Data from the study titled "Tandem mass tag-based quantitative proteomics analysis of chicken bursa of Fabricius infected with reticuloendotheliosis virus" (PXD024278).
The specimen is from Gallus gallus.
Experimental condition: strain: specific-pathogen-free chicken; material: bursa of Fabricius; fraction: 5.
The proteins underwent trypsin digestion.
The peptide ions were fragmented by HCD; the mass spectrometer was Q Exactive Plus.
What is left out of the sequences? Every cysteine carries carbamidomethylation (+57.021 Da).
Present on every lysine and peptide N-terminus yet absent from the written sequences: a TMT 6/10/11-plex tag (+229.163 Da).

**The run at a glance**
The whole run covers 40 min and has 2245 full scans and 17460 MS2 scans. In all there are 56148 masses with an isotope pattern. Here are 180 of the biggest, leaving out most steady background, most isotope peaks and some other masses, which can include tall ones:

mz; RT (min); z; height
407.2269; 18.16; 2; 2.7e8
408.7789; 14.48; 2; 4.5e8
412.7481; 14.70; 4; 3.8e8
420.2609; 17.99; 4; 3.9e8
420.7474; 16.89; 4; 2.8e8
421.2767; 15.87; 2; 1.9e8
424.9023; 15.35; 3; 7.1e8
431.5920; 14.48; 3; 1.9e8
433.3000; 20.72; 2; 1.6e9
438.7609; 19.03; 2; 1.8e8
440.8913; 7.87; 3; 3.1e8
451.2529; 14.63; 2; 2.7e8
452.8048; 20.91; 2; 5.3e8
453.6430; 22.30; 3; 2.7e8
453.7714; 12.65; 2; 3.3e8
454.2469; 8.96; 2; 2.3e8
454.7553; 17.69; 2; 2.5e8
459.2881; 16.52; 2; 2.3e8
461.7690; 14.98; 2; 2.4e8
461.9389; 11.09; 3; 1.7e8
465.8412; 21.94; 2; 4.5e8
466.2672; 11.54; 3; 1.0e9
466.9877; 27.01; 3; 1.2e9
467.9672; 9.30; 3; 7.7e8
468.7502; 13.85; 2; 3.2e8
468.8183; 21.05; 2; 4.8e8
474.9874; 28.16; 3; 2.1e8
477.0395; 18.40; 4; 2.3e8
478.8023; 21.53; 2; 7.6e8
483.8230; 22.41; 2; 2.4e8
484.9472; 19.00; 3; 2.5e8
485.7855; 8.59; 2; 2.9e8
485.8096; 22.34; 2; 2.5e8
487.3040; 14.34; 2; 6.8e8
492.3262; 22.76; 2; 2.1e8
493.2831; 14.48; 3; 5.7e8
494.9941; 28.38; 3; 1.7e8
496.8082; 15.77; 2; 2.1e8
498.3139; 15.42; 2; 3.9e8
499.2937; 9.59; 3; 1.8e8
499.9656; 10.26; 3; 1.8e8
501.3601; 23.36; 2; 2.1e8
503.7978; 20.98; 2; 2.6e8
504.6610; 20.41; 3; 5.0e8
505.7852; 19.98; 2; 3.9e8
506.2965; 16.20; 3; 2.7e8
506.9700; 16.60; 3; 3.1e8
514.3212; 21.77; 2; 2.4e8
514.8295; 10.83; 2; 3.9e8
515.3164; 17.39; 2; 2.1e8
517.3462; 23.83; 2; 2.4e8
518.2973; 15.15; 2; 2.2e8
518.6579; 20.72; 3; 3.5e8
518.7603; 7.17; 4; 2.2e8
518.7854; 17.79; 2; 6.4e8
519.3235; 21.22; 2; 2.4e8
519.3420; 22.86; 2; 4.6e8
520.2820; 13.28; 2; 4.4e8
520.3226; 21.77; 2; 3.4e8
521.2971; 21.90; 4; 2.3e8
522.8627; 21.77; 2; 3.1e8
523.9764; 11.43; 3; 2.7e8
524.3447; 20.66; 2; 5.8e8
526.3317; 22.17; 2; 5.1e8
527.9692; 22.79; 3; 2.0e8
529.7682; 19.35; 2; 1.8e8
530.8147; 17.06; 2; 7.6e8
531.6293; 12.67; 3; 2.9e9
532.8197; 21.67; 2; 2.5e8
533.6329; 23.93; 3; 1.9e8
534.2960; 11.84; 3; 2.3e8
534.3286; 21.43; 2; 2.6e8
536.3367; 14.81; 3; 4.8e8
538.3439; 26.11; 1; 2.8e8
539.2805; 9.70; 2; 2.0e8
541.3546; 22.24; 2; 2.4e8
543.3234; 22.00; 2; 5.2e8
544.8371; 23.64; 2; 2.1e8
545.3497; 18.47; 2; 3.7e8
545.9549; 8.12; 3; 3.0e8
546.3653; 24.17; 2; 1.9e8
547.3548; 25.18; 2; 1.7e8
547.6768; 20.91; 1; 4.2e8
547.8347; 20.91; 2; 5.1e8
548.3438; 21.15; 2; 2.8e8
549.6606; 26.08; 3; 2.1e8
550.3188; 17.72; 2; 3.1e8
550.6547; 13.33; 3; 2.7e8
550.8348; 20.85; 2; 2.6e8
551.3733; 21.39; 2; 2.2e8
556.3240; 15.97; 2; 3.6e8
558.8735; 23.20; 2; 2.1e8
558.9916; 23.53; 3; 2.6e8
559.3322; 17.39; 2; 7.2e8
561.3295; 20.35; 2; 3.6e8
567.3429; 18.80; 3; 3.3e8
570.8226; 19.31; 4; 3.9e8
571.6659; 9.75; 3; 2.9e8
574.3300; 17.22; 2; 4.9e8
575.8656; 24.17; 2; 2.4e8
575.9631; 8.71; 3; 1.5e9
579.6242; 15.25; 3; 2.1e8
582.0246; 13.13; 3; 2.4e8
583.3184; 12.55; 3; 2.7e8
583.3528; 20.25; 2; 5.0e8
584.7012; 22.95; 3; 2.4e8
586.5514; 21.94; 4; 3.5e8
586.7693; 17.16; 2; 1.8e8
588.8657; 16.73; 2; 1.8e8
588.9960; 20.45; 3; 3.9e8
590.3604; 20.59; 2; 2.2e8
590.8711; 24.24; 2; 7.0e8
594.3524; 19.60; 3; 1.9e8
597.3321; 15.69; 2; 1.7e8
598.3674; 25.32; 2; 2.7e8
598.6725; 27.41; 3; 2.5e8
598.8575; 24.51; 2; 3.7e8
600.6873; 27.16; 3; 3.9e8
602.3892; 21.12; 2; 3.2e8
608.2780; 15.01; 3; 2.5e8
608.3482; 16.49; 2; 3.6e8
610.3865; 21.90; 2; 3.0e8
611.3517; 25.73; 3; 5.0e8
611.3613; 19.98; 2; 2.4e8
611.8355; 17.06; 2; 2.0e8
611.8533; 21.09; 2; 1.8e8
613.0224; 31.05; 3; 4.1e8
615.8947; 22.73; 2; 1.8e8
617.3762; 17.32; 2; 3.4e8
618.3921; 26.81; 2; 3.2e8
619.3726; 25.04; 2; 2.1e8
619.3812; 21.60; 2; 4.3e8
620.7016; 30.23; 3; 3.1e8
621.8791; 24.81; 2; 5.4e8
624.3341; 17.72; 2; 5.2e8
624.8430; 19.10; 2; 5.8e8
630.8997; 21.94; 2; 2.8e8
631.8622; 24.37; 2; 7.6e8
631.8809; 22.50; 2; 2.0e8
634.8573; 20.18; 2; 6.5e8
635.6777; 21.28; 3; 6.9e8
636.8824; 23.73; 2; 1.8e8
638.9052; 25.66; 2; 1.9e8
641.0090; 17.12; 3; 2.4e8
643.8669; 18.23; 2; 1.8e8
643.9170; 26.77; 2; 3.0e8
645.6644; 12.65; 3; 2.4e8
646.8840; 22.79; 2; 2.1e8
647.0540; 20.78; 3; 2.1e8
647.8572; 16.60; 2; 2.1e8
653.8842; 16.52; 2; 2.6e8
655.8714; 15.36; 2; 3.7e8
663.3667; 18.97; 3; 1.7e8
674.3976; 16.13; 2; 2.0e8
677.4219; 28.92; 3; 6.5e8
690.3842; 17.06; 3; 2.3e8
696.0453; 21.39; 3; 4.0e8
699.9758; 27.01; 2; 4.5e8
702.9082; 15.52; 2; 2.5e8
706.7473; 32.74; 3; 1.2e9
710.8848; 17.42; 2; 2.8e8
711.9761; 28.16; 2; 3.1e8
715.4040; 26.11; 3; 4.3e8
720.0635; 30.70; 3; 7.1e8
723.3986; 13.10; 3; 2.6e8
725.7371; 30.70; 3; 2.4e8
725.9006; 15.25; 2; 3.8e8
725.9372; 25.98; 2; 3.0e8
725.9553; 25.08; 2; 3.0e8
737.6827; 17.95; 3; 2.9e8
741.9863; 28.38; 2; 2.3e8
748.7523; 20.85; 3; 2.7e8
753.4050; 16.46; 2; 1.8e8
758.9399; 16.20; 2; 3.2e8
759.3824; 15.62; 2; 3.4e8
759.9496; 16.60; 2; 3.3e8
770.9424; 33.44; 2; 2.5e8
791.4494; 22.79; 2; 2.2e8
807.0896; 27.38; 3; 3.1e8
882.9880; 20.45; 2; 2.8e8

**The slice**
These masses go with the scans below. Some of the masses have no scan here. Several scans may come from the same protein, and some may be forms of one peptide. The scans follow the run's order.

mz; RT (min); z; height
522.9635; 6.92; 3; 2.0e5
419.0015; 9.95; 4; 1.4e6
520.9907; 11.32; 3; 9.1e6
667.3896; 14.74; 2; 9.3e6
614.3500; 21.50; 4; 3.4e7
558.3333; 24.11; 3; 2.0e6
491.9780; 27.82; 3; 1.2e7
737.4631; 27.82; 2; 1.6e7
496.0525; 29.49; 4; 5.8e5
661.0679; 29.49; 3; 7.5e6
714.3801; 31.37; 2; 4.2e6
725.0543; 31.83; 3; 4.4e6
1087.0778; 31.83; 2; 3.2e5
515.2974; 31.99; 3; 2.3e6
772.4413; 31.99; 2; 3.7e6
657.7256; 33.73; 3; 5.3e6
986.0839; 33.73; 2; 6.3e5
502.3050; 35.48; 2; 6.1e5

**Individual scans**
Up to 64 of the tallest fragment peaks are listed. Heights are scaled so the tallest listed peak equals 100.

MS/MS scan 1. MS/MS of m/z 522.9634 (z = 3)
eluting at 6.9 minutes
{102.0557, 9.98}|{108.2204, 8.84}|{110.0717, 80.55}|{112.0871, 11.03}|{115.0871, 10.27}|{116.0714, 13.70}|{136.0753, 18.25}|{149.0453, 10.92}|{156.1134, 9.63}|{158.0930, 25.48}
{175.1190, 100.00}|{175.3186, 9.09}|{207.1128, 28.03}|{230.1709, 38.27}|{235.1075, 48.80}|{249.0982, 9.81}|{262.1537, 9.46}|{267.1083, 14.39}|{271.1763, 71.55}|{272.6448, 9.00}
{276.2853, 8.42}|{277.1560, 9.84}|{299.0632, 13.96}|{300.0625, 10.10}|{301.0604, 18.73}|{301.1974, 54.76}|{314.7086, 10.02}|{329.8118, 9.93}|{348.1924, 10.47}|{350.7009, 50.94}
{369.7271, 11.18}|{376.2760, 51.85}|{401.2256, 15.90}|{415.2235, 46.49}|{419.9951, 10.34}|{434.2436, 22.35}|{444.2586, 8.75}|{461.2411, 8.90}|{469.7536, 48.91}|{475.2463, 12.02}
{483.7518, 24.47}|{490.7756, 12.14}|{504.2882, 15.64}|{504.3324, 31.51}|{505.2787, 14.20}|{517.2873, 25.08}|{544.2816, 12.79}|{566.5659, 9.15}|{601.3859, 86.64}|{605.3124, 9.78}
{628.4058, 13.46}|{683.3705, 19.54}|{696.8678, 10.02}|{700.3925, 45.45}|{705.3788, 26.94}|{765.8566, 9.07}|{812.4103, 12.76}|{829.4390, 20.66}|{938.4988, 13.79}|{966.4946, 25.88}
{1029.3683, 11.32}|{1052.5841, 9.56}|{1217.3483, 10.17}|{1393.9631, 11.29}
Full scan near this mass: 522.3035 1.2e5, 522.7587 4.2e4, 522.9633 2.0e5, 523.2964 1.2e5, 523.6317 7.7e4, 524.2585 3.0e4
Top hit: RAQDEHPQK
ID confidence: very high
Assigned peaks: 601.3859 -> y3; 110.0717 -> immonium H; 301.1974 -> y3(2+); 376.2760 -> y1; 350.7009 -> b4(2+); 415.2235 -> b5(2+); 700.3925 -> b4; 230.1709 -> intact tag; 504.3324 -> y2; 966.4946 -> b6; 517.2873 -> prec-NH3(3+); 483.7518 -> b6(2+); 434.2436 -> y5(2+); 829.4390 -> b5; 683.3705 -> b4-NH3; 267.1083 -> int(EH); 938.4988 -> a6; 812.4103 -> b5-NH3; 369.7271 -> y4(2+); 112.0871 -> immonium R-NH3; 102.0557 -> immonium E; 249.0982 -> int(EH-H2O)

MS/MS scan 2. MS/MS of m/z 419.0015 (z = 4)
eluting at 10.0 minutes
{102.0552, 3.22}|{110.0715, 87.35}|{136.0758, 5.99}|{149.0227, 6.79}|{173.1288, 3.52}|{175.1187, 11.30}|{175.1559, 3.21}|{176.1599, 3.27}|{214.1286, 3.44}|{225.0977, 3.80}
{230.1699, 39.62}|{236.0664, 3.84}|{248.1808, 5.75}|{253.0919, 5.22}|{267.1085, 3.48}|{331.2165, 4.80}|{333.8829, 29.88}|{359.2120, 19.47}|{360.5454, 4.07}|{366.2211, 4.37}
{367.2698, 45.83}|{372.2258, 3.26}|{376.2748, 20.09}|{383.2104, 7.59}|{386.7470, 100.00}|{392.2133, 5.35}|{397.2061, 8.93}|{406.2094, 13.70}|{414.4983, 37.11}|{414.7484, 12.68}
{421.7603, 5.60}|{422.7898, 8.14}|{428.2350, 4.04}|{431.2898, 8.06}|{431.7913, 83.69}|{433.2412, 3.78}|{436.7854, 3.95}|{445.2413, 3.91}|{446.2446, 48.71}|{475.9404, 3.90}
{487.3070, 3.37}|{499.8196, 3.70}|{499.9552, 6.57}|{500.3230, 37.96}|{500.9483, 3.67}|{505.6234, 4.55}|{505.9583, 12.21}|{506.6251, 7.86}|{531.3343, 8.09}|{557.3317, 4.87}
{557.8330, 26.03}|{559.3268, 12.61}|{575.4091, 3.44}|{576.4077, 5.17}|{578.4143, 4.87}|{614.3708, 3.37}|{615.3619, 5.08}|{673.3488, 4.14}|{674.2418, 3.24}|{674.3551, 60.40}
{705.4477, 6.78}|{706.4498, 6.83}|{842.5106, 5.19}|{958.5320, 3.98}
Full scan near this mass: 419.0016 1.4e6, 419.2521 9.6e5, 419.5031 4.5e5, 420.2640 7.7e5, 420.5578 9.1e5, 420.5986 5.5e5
Top hit: ESIDHEKK
ID confidence: very high
Assigned peaks: 110.0715 -> immonium H; 431.7913 -> y3(2+); 674.3551 -> b4; 446.2446 -> b2; 367.2698 -> y2(2+); 230.1699 -> intact tag; 500.3230 -> y4(2+); 414.4983 -> prec-H2O(4+); 333.8829 -> y4(3+); 557.8330 -> y5(2+); 376.2748 -> y1; 359.2120 -> b1; 406.2094 -> b5(2+); 414.7484 -> prec-NH3(4+); 559.3268 -> b3; 397.2061 -> b5-H2O(2+); 422.7898 -> y3-H2O(2+); 531.3343 -> a3; 253.0919 -> int(DH); 331.2165 -> a1; 428.2350 -> b2-H2O; 225.0977 -> int(DH-CO); 433.2412 -> b7(3+); 267.1085 -> int(HE); 487.3070 -> int(EK); 614.3708 -> y6(2+); 372.2258 -> y5(3+); 102.0552 -> immonium E

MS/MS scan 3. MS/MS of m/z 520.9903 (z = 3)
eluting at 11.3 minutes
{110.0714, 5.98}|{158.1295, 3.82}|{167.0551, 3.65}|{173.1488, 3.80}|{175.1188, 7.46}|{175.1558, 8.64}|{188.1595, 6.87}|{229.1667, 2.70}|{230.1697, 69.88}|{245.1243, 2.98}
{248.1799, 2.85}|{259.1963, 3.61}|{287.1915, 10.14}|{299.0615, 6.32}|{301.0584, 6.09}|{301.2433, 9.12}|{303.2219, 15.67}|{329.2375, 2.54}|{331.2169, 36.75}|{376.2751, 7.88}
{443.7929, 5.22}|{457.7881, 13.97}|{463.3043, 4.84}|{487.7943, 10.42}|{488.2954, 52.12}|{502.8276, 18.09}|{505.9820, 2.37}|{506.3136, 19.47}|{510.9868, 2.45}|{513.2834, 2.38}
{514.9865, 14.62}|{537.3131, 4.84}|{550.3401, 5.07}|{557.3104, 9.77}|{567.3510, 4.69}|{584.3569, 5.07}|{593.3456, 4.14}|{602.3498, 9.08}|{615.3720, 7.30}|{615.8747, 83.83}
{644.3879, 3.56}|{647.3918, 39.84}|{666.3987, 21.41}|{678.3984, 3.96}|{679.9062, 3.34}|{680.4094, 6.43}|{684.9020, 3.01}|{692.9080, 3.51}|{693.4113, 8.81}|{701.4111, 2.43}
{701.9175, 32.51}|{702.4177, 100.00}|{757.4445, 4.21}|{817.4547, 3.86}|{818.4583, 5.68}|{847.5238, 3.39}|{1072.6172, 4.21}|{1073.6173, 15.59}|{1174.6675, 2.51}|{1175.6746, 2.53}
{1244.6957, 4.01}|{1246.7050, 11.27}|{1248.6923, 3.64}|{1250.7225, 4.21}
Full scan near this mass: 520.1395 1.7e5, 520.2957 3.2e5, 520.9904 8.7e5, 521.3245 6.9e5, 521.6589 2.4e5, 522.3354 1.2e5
Top hit: TPEKPSSK
ID confidence: very high
Assigned peaks: 615.8747 -> y7(2+); 230.1697 -> intact tag; 647.3918 -> y4; 331.2169 -> b1; 506.3136 -> b5(2+); 502.8276 -> y5(2+); 303.2219 -> a1; 514.9865 -> prec-H2O(3+); 457.7881 -> b4(2+); 557.3104 -> b3; 376.2751 -> y1; 584.3569 -> int(PEK); 550.3401 -> y3; 463.3043 -> y2; 567.3510 -> y6(2+); 593.3456 -> b7(2+)

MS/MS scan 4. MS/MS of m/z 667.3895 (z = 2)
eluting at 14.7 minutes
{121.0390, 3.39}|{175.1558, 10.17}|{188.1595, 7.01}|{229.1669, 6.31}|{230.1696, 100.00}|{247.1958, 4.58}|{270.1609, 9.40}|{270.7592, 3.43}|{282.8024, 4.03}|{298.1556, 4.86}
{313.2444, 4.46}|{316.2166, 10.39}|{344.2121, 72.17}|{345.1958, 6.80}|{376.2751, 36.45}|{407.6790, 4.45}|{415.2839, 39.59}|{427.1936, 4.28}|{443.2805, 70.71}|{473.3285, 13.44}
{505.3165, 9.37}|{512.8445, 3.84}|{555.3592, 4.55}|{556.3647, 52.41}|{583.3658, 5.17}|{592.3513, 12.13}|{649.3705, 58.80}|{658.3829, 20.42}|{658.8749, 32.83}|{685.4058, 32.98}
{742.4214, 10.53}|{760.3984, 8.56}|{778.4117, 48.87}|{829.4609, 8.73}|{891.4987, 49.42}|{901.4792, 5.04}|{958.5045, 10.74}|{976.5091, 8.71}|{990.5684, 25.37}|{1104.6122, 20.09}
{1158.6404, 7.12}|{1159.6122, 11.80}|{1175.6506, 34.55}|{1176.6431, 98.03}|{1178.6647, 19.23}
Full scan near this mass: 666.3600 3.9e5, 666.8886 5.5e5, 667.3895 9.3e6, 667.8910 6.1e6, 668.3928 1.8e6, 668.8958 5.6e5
Top hit: NVIEGSEK
ID confidence: very high
Assigned peaks: 230.1696 -> intact tag; 344.2121 -> b1; 443.2805 -> b2; 649.3705 -> y4; 556.3647 -> b3; 891.4987 -> y6; 778.4117 -> y5; 415.2839 -> a2; 376.2751 -> y1; 685.4058 -> b4; 658.8749 -> prec-NH3(2+); 990.5684 -> y7; 658.3829 -> prec-H2O(2+); 592.3513 -> y3; 958.5045 -> b7; 742.4214 -> b5; 316.2166 -> a1; 505.3165 -> y2; 829.4609 -> b6; 760.3984 -> y5-H2O

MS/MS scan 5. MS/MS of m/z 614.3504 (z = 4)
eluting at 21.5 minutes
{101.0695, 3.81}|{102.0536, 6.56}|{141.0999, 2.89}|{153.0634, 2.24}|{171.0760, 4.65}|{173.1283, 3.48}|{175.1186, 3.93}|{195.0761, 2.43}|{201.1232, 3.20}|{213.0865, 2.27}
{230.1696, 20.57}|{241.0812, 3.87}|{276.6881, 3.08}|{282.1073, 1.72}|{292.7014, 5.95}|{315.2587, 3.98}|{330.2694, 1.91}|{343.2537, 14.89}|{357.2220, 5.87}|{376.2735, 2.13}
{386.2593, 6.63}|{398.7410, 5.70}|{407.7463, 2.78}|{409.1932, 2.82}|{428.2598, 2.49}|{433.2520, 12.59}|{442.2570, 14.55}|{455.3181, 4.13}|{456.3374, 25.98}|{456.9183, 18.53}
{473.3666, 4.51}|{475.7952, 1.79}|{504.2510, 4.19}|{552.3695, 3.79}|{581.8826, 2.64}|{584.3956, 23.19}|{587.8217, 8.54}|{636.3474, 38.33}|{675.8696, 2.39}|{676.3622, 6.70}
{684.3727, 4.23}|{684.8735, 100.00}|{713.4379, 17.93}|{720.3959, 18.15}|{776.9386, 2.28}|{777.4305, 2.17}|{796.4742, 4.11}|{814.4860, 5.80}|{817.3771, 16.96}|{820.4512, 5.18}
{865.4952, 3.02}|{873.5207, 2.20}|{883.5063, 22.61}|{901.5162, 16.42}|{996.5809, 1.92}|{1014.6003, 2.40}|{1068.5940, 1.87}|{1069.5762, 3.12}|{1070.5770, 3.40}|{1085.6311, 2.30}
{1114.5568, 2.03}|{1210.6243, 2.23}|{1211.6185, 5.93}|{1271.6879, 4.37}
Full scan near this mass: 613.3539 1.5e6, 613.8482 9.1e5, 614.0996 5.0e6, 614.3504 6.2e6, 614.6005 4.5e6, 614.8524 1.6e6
Top hit: IIQETSLAPPKPSENNTR with an M+1 precursor
ID confidence: very high
Assigned peaks: 684.8735 -> y10(2+); 636.3474 -> y9(2+); 456.3374 -> b2; 584.3956 -> b3; 883.5063 -> b6-H2O; 230.1696 -> intact tag; 456.9183 -> y10(3+); 720.3959 -> y11(2+); 713.4379 -> b4; 817.3771 -> y7; 901.5162 -> b6; 343.2537 -> b1; 587.8217 -> y8(2+); 676.3622 -> y10-NH3(2+); 102.0536 -> immonium E; 814.4860 -> b5; 820.4512 -> y13(2+); 1271.6879 -> y9; 504.2510 -> y4; 455.3181 -> int(PK); 796.4742 -> b5-H2O; 315.2587 -> a1; 175.1186 -> y1; 101.0695 -> immonium Q; 552.3695 -> int(PPK); 173.1283 -> int(SL-CO); 201.1232 -> int(SL); 865.4952 -> int(PPKPSE); 409.1932 -> y7(2+); 1014.6003 -> b7; 675.8696 -> y10-H2O(2+); 1085.6311 -> b8; 776.9386 -> y12(2+); 873.5207 -> a6

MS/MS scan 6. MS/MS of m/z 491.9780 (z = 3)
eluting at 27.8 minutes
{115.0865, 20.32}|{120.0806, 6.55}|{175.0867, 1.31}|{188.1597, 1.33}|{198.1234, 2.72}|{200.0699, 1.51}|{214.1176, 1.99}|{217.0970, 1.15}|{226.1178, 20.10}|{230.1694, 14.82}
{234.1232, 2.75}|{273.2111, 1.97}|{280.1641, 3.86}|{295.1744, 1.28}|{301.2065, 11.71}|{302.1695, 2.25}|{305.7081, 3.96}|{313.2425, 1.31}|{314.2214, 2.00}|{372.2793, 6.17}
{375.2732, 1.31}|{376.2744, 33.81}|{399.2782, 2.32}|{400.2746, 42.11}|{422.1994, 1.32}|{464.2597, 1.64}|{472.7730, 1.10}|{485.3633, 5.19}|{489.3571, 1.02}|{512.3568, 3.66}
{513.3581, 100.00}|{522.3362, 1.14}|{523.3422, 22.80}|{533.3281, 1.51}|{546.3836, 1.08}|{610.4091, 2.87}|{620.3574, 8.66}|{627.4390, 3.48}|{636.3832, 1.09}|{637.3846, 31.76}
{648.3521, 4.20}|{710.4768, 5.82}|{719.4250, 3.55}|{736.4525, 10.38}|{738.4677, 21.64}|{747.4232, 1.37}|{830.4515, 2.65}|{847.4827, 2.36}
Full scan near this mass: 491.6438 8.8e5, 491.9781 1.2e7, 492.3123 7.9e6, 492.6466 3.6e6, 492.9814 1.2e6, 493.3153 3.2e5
Top hit: AVLPQVNFK
ID confidence: very high
Assigned peaks: 513.3581 -> b3; 400.2746 -> b2; 376.2744 -> y1; 637.3846 -> y3; 523.3422 -> y2; 738.4677 -> b5; 226.1178 -> int(PQ); 230.1694 -> intact tag; 301.2065 -> b1; 736.4525 -> y4; 620.3574 -> y3-NH3; 120.0806 -> immonium F; 372.2793 -> a2; 710.4768 -> a5; 485.3633 -> a3; 719.4250 -> y4-NH3; 610.4091 -> b4; 198.1234 -> int(PQ-CO); 847.4827 -> y5-NH3; 214.1176 -> int(VN); 273.2111 -> a1; 472.7730 -> y6-NH3(2+)

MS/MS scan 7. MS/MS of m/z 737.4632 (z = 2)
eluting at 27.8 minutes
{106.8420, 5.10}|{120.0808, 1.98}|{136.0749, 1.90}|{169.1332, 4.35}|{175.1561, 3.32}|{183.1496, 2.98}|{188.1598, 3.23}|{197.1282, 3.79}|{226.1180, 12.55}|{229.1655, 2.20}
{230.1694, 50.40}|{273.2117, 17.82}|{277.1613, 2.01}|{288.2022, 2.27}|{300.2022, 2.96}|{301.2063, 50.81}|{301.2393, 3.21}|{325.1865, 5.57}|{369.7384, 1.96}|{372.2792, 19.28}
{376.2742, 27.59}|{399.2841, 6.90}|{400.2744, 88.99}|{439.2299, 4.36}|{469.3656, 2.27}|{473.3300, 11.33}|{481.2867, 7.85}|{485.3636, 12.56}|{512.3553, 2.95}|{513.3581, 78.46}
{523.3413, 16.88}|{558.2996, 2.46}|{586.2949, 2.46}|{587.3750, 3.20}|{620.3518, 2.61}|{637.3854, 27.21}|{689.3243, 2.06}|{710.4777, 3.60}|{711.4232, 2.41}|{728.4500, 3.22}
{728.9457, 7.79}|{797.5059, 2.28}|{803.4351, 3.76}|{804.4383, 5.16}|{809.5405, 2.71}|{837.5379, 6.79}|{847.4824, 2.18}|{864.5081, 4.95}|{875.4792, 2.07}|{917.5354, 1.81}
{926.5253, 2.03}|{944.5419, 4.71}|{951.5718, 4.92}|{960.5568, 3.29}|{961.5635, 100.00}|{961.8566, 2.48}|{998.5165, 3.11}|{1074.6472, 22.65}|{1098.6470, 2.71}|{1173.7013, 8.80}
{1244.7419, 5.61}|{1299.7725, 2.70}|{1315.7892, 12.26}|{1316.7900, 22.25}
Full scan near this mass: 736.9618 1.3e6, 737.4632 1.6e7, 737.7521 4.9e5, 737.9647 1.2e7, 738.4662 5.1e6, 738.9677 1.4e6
Same neutral mass as scan 6, at another charge and at about the same time. The peaks in common include that scan's b1, b2, b3, y1, y2 and y3.
Top hit: AVLPQVNFK
ID confidence: very high
Assigned peaks: 961.5635 -> y6; 400.2744 -> b2; 513.3581 -> b3; 301.2063 -> b1; 230.1694 -> intact tag; 376.2742 -> y1; 637.3854 -> y3; 1074.6472 -> y7; 372.2792 -> a2; 273.2117 -> a1; 523.3413 -> y2; 485.3636 -> a3; 226.1180 -> int(PQ); 481.2867 -> y6(2+); 728.9457 -> prec-NH3(2+); 837.5379 -> b6; 325.1865 -> int(PQV); 864.5081 -> y5; 951.5718 -> b7; 944.5419 -> y6-NH3; 439.2299 -> int(PQVN); 728.4500 -> prec-H2O(2+); 809.5405 -> a6; 1098.6470 -> b8; 586.2949 -> int(PQVNF); 847.4824 -> y5-NH3; 120.0808 -> immonium F

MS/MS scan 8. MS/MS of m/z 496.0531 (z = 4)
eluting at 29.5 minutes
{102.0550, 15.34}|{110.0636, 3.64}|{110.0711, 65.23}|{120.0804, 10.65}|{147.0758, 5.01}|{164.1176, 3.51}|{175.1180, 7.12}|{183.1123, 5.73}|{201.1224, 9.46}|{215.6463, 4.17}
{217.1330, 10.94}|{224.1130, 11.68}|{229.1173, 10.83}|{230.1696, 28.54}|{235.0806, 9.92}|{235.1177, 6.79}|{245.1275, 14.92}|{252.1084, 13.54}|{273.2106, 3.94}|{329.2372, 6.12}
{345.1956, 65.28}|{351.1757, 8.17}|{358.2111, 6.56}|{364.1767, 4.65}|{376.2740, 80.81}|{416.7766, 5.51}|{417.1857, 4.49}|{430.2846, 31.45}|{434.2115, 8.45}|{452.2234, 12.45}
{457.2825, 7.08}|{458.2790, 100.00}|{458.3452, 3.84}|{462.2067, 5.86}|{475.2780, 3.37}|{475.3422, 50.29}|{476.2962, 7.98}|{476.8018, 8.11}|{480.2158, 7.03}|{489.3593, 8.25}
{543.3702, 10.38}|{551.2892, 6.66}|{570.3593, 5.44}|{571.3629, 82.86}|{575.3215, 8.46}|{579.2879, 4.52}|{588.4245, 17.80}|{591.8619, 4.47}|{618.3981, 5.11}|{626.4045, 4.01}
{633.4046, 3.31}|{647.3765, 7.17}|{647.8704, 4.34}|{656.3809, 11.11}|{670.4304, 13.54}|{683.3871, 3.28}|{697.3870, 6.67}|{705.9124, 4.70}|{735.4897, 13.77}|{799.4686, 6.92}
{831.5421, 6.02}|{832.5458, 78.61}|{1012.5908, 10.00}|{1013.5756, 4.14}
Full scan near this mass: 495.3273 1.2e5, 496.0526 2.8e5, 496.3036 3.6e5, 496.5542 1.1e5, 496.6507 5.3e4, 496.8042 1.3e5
Top hit: DILVEVNHPFIVK
ID confidence: very high
Assigned peaks: 458.2790 -> b2; 571.3629 -> b3; 376.2740 -> y1; 832.5458 -> y5; 345.1956 -> b1; 110.0711 -> immonium H; 475.3422 -> y2; 430.2846 -> a2; 230.1696 -> intact tag; 588.4245 -> y3; 102.0550 -> immonium E; 245.1275 -> int(PF); 735.4897 -> y4; 252.1084 -> int(NH); 670.4304 -> b4; 224.1130 -> int(NH-CO); 656.3809 -> y9(2+); 217.1330 -> int(PF-CO); 229.1173 -> int(VE); 120.0804 -> immonium F; 543.3702 -> a3; 1012.5908 -> b7; 201.1224 -> int(VE-CO); 575.3215 -> b8(2+); 351.1757 -> int(VNH); 647.3765 -> y9-H2O(2+); 457.2825 -> int(PFIV); 480.2158 -> int(EVNH); 799.4686 -> b5; 235.1177 -> int(HP); 697.3870 -> b10(2+); 358.2111 -> int(PFI); 416.7766 -> y5(2+); 705.9124 -> y10(2+); 591.8619 -> y8(2+); 647.8704 -> y9-NH3(2+)

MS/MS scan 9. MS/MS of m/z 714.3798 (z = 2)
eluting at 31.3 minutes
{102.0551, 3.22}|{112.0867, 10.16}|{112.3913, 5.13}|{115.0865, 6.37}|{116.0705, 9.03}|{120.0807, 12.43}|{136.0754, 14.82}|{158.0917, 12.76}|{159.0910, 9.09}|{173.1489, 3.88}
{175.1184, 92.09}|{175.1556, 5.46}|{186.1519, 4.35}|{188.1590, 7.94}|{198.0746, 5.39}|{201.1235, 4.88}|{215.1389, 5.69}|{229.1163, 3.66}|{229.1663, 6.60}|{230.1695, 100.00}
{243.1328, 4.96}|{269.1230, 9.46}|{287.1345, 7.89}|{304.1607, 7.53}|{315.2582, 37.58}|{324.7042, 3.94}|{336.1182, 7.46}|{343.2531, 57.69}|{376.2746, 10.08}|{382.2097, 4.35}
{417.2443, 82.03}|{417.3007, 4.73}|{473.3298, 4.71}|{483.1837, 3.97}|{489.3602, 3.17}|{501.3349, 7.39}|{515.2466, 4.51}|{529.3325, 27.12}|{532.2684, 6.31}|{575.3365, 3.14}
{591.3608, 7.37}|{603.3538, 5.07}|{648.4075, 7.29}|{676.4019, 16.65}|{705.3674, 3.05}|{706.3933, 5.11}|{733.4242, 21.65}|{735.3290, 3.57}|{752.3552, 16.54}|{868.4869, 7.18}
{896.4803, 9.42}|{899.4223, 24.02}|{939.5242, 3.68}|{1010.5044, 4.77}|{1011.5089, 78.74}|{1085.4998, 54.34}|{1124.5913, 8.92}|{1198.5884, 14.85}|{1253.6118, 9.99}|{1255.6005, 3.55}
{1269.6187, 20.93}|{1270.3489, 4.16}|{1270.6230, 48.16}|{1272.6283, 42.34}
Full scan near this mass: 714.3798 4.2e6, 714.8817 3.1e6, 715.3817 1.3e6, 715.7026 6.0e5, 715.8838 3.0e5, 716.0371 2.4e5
Top hit: LWFGYDLER
ID confidence: very high
Assigned peaks: 230.1695 -> intact tag; 175.1184 -> y1; 417.2443 -> y3; 1011.5089 -> b6; 343.2531 -> b1; 1085.4998 -> y8; 315.2582 -> a1; 529.3325 -> b2; 899.4223 -> y7; 733.4242 -> b4; 676.4019 -> b3; 752.3552 -> y6; 136.0754 -> immonium Y; 158.0917 -> y1-NH3; 120.0807 -> immonium F; 112.0867 -> immonium R-NH3; 896.4803 -> b5; 159.0910 -> immonium W; 1124.5913 -> b7; 287.1345 -> y2-NH3; 304.1607 -> y2; 336.1182 -> int(GYD); 501.3349 -> a2; 648.4075 -> a3; 868.4869 -> a5; 532.2684 -> y4; 215.1389 -> int(LE-CO); 243.1328 -> int(LE); 201.1235 -> int(DL-CO); 515.2466 -> y4-NH3; 483.1837 -> int(FGYD); 229.1163 -> int(DL); 735.3290 -> y6-NH3; 102.0551 -> immonium E; 705.3674 -> prec-H2O(2+)

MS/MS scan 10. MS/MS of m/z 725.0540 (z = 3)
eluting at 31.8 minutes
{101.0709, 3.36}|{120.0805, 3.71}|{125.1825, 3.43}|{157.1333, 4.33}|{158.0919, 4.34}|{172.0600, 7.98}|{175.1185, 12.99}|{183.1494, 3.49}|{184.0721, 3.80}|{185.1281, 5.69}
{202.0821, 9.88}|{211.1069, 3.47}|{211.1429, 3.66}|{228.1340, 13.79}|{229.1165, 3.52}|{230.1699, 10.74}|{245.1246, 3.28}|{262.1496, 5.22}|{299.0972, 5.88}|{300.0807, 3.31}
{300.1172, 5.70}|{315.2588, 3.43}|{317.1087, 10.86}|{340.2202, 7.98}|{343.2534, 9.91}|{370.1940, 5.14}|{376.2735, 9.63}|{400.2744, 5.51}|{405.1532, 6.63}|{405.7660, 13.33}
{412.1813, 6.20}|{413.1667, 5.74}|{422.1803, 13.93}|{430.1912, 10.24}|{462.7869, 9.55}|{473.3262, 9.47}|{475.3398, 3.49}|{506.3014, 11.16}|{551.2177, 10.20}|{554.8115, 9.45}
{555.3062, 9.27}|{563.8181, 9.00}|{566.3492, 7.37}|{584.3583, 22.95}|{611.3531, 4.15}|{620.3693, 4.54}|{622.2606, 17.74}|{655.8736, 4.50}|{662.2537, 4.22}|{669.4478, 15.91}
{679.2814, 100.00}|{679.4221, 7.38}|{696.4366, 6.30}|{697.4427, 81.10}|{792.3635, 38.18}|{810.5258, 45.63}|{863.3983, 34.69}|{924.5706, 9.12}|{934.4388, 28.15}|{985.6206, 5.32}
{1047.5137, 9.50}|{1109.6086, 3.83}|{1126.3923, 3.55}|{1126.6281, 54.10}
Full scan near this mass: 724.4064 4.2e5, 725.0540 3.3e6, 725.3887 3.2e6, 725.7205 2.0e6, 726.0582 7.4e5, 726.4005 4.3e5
Top hit: IGPSILNSDLAALGAECSR
ID confidence: very high
Assigned peaks: 679.2814 -> y6; 697.4427 -> b5; 1126.6281 -> b9; 810.5258 -> b6; 792.3635 -> y7; 863.3983 -> y8; 934.4388 -> y9; 584.3583 -> b4; 622.2606 -> y5; 669.4478 -> a5; 422.1803 -> y3; 228.1340 -> int(LN); 175.1185 -> y1; 317.1087 -> int(NSD); 230.1699 -> intact tag; 430.1912 -> int(LNSD); 551.2177 -> y4; 343.2534 -> b1; 202.0821 -> int(NS); 1047.5137 -> y10; 924.5706 -> b7; 566.3492 -> b4-H2O; 405.1532 -> y3-NH3; 299.0972 -> int(NSD-H2O); 185.1281 -> int(LA); 400.2744 -> b2; 262.1496 -> y2; 158.0919 -> y1-NH3; 157.1333 -> int(LA-CO); 662.2537 -> y6-NH3; 1109.6086 -> b9-NH3; 184.0721 -> int(NS-H2O); 229.1165 -> int(DL); 315.2588 -> a1; 245.1246 -> y2-NH3

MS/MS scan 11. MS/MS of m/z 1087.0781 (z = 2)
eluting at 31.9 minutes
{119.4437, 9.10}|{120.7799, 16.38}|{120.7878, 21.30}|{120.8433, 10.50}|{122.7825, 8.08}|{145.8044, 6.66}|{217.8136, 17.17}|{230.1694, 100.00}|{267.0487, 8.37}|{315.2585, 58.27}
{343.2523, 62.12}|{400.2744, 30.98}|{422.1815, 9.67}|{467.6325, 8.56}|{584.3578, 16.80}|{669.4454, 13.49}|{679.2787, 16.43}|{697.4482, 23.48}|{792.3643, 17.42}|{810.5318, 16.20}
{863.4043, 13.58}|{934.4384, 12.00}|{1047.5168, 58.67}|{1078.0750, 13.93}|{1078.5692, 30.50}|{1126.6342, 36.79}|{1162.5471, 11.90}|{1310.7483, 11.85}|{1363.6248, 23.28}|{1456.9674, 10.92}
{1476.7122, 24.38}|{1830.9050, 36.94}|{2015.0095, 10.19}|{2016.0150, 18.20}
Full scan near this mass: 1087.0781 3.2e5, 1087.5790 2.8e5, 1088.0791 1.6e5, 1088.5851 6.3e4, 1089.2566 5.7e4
The same neutral mass as scan 10, in a different charge state and at about the same time. The peaks in common include scan 10's b6, b9, y3, y6, y7, y8, y9 and y10.
Top hit: IGPSILNSDLAALGAECSR
ID confidence: very high
Assigned peaks: 230.1694 -> intact tag; 343.2523 -> b1; 1047.5168 -> y10; 315.2585 -> a1; 1830.9050 -> y18; 1126.6342 -> b9; 400.2744 -> b2; 1078.5692 -> prec-NH3(2+); 1476.7122 -> y14; 697.4482 -> b5; 1363.6248 -> y13; 792.3643 -> y7; 584.3578 -> b4; 679.2787 -> y6; 810.5318 -> b6; 1078.0750 -> prec-H2O(2+); 863.4043 -> y8; 669.4454 -> a5; 934.4384 -> y9; 1162.5471 -> y11; 1310.7483 -> b11; 422.1815 -> y3

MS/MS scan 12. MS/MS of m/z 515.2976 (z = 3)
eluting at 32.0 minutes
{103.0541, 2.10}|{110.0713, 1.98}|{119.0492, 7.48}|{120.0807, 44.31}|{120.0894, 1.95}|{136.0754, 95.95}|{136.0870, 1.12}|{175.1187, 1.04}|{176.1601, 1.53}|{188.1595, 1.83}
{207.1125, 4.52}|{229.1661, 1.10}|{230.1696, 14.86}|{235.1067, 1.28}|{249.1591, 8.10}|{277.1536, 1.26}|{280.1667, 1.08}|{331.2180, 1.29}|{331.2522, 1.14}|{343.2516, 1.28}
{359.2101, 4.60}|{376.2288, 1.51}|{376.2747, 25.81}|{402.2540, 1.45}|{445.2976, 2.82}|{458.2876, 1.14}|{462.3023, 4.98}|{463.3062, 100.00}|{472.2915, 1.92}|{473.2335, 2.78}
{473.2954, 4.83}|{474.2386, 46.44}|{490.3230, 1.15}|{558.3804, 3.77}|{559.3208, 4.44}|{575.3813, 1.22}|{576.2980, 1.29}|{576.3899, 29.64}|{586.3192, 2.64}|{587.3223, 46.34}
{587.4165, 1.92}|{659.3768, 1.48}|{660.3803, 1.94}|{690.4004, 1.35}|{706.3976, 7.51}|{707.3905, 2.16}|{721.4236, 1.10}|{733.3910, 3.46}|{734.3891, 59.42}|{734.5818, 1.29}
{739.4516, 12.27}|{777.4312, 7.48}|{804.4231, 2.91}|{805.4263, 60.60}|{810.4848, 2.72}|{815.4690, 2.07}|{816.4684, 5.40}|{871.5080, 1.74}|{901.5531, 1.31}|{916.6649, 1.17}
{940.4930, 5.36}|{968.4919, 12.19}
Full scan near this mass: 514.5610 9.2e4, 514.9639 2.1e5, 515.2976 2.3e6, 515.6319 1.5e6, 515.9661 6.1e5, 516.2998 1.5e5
Top hit: EDIFAYLSK
ID confidence: very high
Assigned peaks: 463.3062 -> y2; 136.0754 -> immonium Y; 805.4263 -> b5; 734.3891 -> b4; 474.2386 -> b2; 587.3223 -> b3; 120.0807 -> immonium F; 576.3899 -> y3; 376.2747 -> y1; 230.1696 -> intact tag; 739.4516 -> y4; 968.4919 -> b6; 249.1591 -> int(YL-CO); 706.3976 -> a4; 777.4312 -> a5; 940.4930 -> a6; 359.2101 -> b1; 207.1125 -> int(AY-CO); 558.3804 -> y3-H2O; 445.2976 -> y2-H2O; 810.4848 -> y5; 331.2180 -> a1; 235.1067 -> int(AY); 277.1536 -> int(YL)

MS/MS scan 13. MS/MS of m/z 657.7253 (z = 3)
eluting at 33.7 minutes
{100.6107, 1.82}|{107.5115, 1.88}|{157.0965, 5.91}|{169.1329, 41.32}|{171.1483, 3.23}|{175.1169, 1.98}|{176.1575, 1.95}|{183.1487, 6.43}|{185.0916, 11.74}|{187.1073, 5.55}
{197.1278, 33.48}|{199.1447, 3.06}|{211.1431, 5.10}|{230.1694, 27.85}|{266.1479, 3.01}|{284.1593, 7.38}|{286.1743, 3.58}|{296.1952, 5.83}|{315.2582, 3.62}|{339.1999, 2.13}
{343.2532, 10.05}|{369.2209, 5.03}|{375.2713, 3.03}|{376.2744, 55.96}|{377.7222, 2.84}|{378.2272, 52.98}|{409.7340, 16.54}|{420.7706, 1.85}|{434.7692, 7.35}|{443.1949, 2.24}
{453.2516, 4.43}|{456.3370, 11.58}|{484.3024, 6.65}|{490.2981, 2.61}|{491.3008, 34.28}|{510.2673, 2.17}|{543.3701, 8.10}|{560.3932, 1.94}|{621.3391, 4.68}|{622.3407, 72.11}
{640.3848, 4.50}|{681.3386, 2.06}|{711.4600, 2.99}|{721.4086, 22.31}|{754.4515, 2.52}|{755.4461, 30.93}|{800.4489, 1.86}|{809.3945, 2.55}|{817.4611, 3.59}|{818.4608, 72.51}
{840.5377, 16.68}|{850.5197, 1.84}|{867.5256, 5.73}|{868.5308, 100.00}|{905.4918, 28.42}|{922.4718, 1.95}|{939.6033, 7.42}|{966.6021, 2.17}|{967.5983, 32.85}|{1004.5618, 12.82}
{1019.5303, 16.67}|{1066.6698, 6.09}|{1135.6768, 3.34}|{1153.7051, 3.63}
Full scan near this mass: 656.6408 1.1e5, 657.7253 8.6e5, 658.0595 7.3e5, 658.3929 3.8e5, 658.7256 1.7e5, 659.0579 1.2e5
Top hit: LLSDPLVVSPVMDK
ID confidence: very high
Assigned peaks: 868.5308 -> b6; 818.4608 -> y5; 622.3407 -> y3; 376.2744 -> y1; 169.1329 -> int(PV-CO); 491.3008 -> y2; 197.1278 -> int(PV); 967.5983 -> b7; 755.4461 -> b5; 905.4918 -> y6; 230.1694 -> intact tag; 721.4086 -> y4; 840.5377 -> a6; 409.7340 -> y5(2+); 1004.5618 -> y7; 185.0916 -> int(SP); 456.3370 -> b2; 343.2532 -> b1; 543.3701 -> b3; 939.6033 -> a7; 284.1593 -> int(VSP); 183.1487 -> int(PL-CO); 1066.6698 -> b8; 157.0965 -> int(SP-CO); 187.1073 -> int(VS); 211.1431 -> int(PL); 640.3848 -> b4-H2O; 453.2516 -> y6(2+); 1153.7051 -> b9; 315.2582 -> a1; 286.1743 -> int(VVS); 171.1483 -> int(VV-CO); 199.1447 -> int(VV); 266.1479 -> int(VSP-H2O); 443.1949 -> int(PVMD); 800.4489 -> y5-H2O; 850.5197 -> b6-H2O

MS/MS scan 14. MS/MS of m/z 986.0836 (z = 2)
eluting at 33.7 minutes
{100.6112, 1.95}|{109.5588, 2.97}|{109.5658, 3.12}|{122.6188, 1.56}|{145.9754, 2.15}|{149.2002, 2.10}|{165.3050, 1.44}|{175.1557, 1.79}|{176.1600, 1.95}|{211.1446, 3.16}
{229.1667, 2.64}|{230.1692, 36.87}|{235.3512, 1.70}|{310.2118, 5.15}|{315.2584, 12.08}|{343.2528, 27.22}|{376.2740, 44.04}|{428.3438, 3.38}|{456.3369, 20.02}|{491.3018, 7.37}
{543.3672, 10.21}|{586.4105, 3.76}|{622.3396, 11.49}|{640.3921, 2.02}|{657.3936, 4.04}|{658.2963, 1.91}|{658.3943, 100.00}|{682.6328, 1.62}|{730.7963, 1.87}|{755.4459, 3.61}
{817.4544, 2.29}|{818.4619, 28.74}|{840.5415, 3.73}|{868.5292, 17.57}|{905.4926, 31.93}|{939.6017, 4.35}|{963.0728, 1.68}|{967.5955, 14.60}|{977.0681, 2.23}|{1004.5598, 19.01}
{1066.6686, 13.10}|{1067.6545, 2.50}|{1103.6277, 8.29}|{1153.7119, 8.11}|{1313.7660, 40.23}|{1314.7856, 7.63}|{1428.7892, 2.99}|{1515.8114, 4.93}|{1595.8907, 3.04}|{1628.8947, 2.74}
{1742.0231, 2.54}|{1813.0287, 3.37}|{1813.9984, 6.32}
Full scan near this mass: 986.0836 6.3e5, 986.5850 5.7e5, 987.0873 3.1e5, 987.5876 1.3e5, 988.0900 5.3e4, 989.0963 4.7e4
The same neutral mass as scan 13, in a different charge state and at about the same time. The peaks in common include scan 13's b7, b8, y1, y2, y3, y5, y6 and y7.
Top hit: LLSDPLVVSPVMDK
ID confidence: very high
Assigned peaks: 658.3943 -> b4; 376.2740 -> y1; 1313.7660 -> y10; 230.1692 -> intact tag; 905.4926 -> y6; 818.4619 -> y5; 343.2528 -> b1; 456.3369 -> b2; 1004.5598 -> y7; 868.5292 -> b6; 967.5955 -> b7; 1066.6686 -> b8; 315.2584 -> a1; 622.3396 -> y3; 543.3672 -> b3; 1103.6277 -> y8; 491.3018 -> y2; 310.2118 -> int(PLV); 1515.8114 -> y12; 939.6017 -> a7; 755.4459 -> b5; 428.3438 -> a2; 211.1446 -> int(PL); 1595.8907 -> b13; 1428.7892 -> y11; 1628.8947 -> y13; 977.0681 -> prec-H2O(2+)

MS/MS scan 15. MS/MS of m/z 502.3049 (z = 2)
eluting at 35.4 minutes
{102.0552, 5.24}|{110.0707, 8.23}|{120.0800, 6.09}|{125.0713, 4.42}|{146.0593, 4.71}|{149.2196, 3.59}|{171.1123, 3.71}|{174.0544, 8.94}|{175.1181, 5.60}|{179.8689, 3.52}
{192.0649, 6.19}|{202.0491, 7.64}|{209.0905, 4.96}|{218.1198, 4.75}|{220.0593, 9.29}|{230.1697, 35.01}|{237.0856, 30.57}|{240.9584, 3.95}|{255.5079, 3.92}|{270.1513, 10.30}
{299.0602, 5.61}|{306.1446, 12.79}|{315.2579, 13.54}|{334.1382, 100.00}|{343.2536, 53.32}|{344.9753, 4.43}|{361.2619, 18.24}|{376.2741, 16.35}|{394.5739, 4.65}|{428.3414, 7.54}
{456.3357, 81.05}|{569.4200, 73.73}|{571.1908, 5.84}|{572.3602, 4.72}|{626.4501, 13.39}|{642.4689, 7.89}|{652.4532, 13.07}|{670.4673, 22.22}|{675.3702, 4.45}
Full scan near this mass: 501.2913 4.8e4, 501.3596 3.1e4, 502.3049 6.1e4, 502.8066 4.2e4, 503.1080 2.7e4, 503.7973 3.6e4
Top hit: no confident match

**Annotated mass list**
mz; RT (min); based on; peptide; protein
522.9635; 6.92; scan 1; RAQDEHPQK; MYO9B
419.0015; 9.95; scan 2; ESIDHEKK; a variant or close relative of RPS6KA
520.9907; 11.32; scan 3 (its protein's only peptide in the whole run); TPEKPSSK; LBR (rests on one peptide)
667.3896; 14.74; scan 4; NVIEGSEK; MYO9B
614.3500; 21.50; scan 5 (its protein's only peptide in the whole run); IIQETSLAPPKPSENNTR with an M+1 precursor; LBR (rests on one peptide)
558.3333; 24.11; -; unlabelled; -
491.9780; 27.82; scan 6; AVLPQVNFK; PLCG2
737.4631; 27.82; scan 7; AVLPQVNFK; PLCG2
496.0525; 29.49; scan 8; DILVEVNHPFIVK; a variant or close relative of RPS6KA
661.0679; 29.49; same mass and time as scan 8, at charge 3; DILVEVNHPFIVK; a variant or close relative of RPS6KA
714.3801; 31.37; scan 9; LWFGYDLER; GGT5
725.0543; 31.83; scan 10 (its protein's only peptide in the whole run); IGPSILNSDLAALGAECSR; RPEL1 (rests on one peptide)
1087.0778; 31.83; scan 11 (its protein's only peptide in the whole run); IGPSILNSDLAALGAECSR; RPEL1 (rests on one peptide)
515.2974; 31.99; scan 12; EDIFAYLSK; MYO9B
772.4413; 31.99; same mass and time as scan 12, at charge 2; EDIFAYLSK; MYO9B
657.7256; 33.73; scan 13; LLSDPLVVSPVMDK; GGT5
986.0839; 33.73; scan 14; LLSDPLVVSPVMDK; GGT5
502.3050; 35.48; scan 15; unlabelled; -

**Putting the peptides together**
- Scans 1, 4 and 12: 3 peptides of Myosin IXB (MYO9B, A0A8V1AFP8). These scans cover residues 93-101, 939-947 and 1146-1153 of its 2069 residues.
- Scans 2 and 8: 2 peptides of Ribosomal protein S6 kinase 2 alpha (RPS6KA, P18652) or of its close relatives.
- Scans 3 and 5: 2 peptides of Delta(14)-sterol reductase LBR (LBR, P23913). These scans cover residues 109-126 and 189-196 of its 637 residues.
- Scans 9, 13 and 14: 2 peptides of Glutathione hydrolase (GGT5, A0A8V1AD56). These scans cover residues 280-293 and 596-604 of its 674 residues.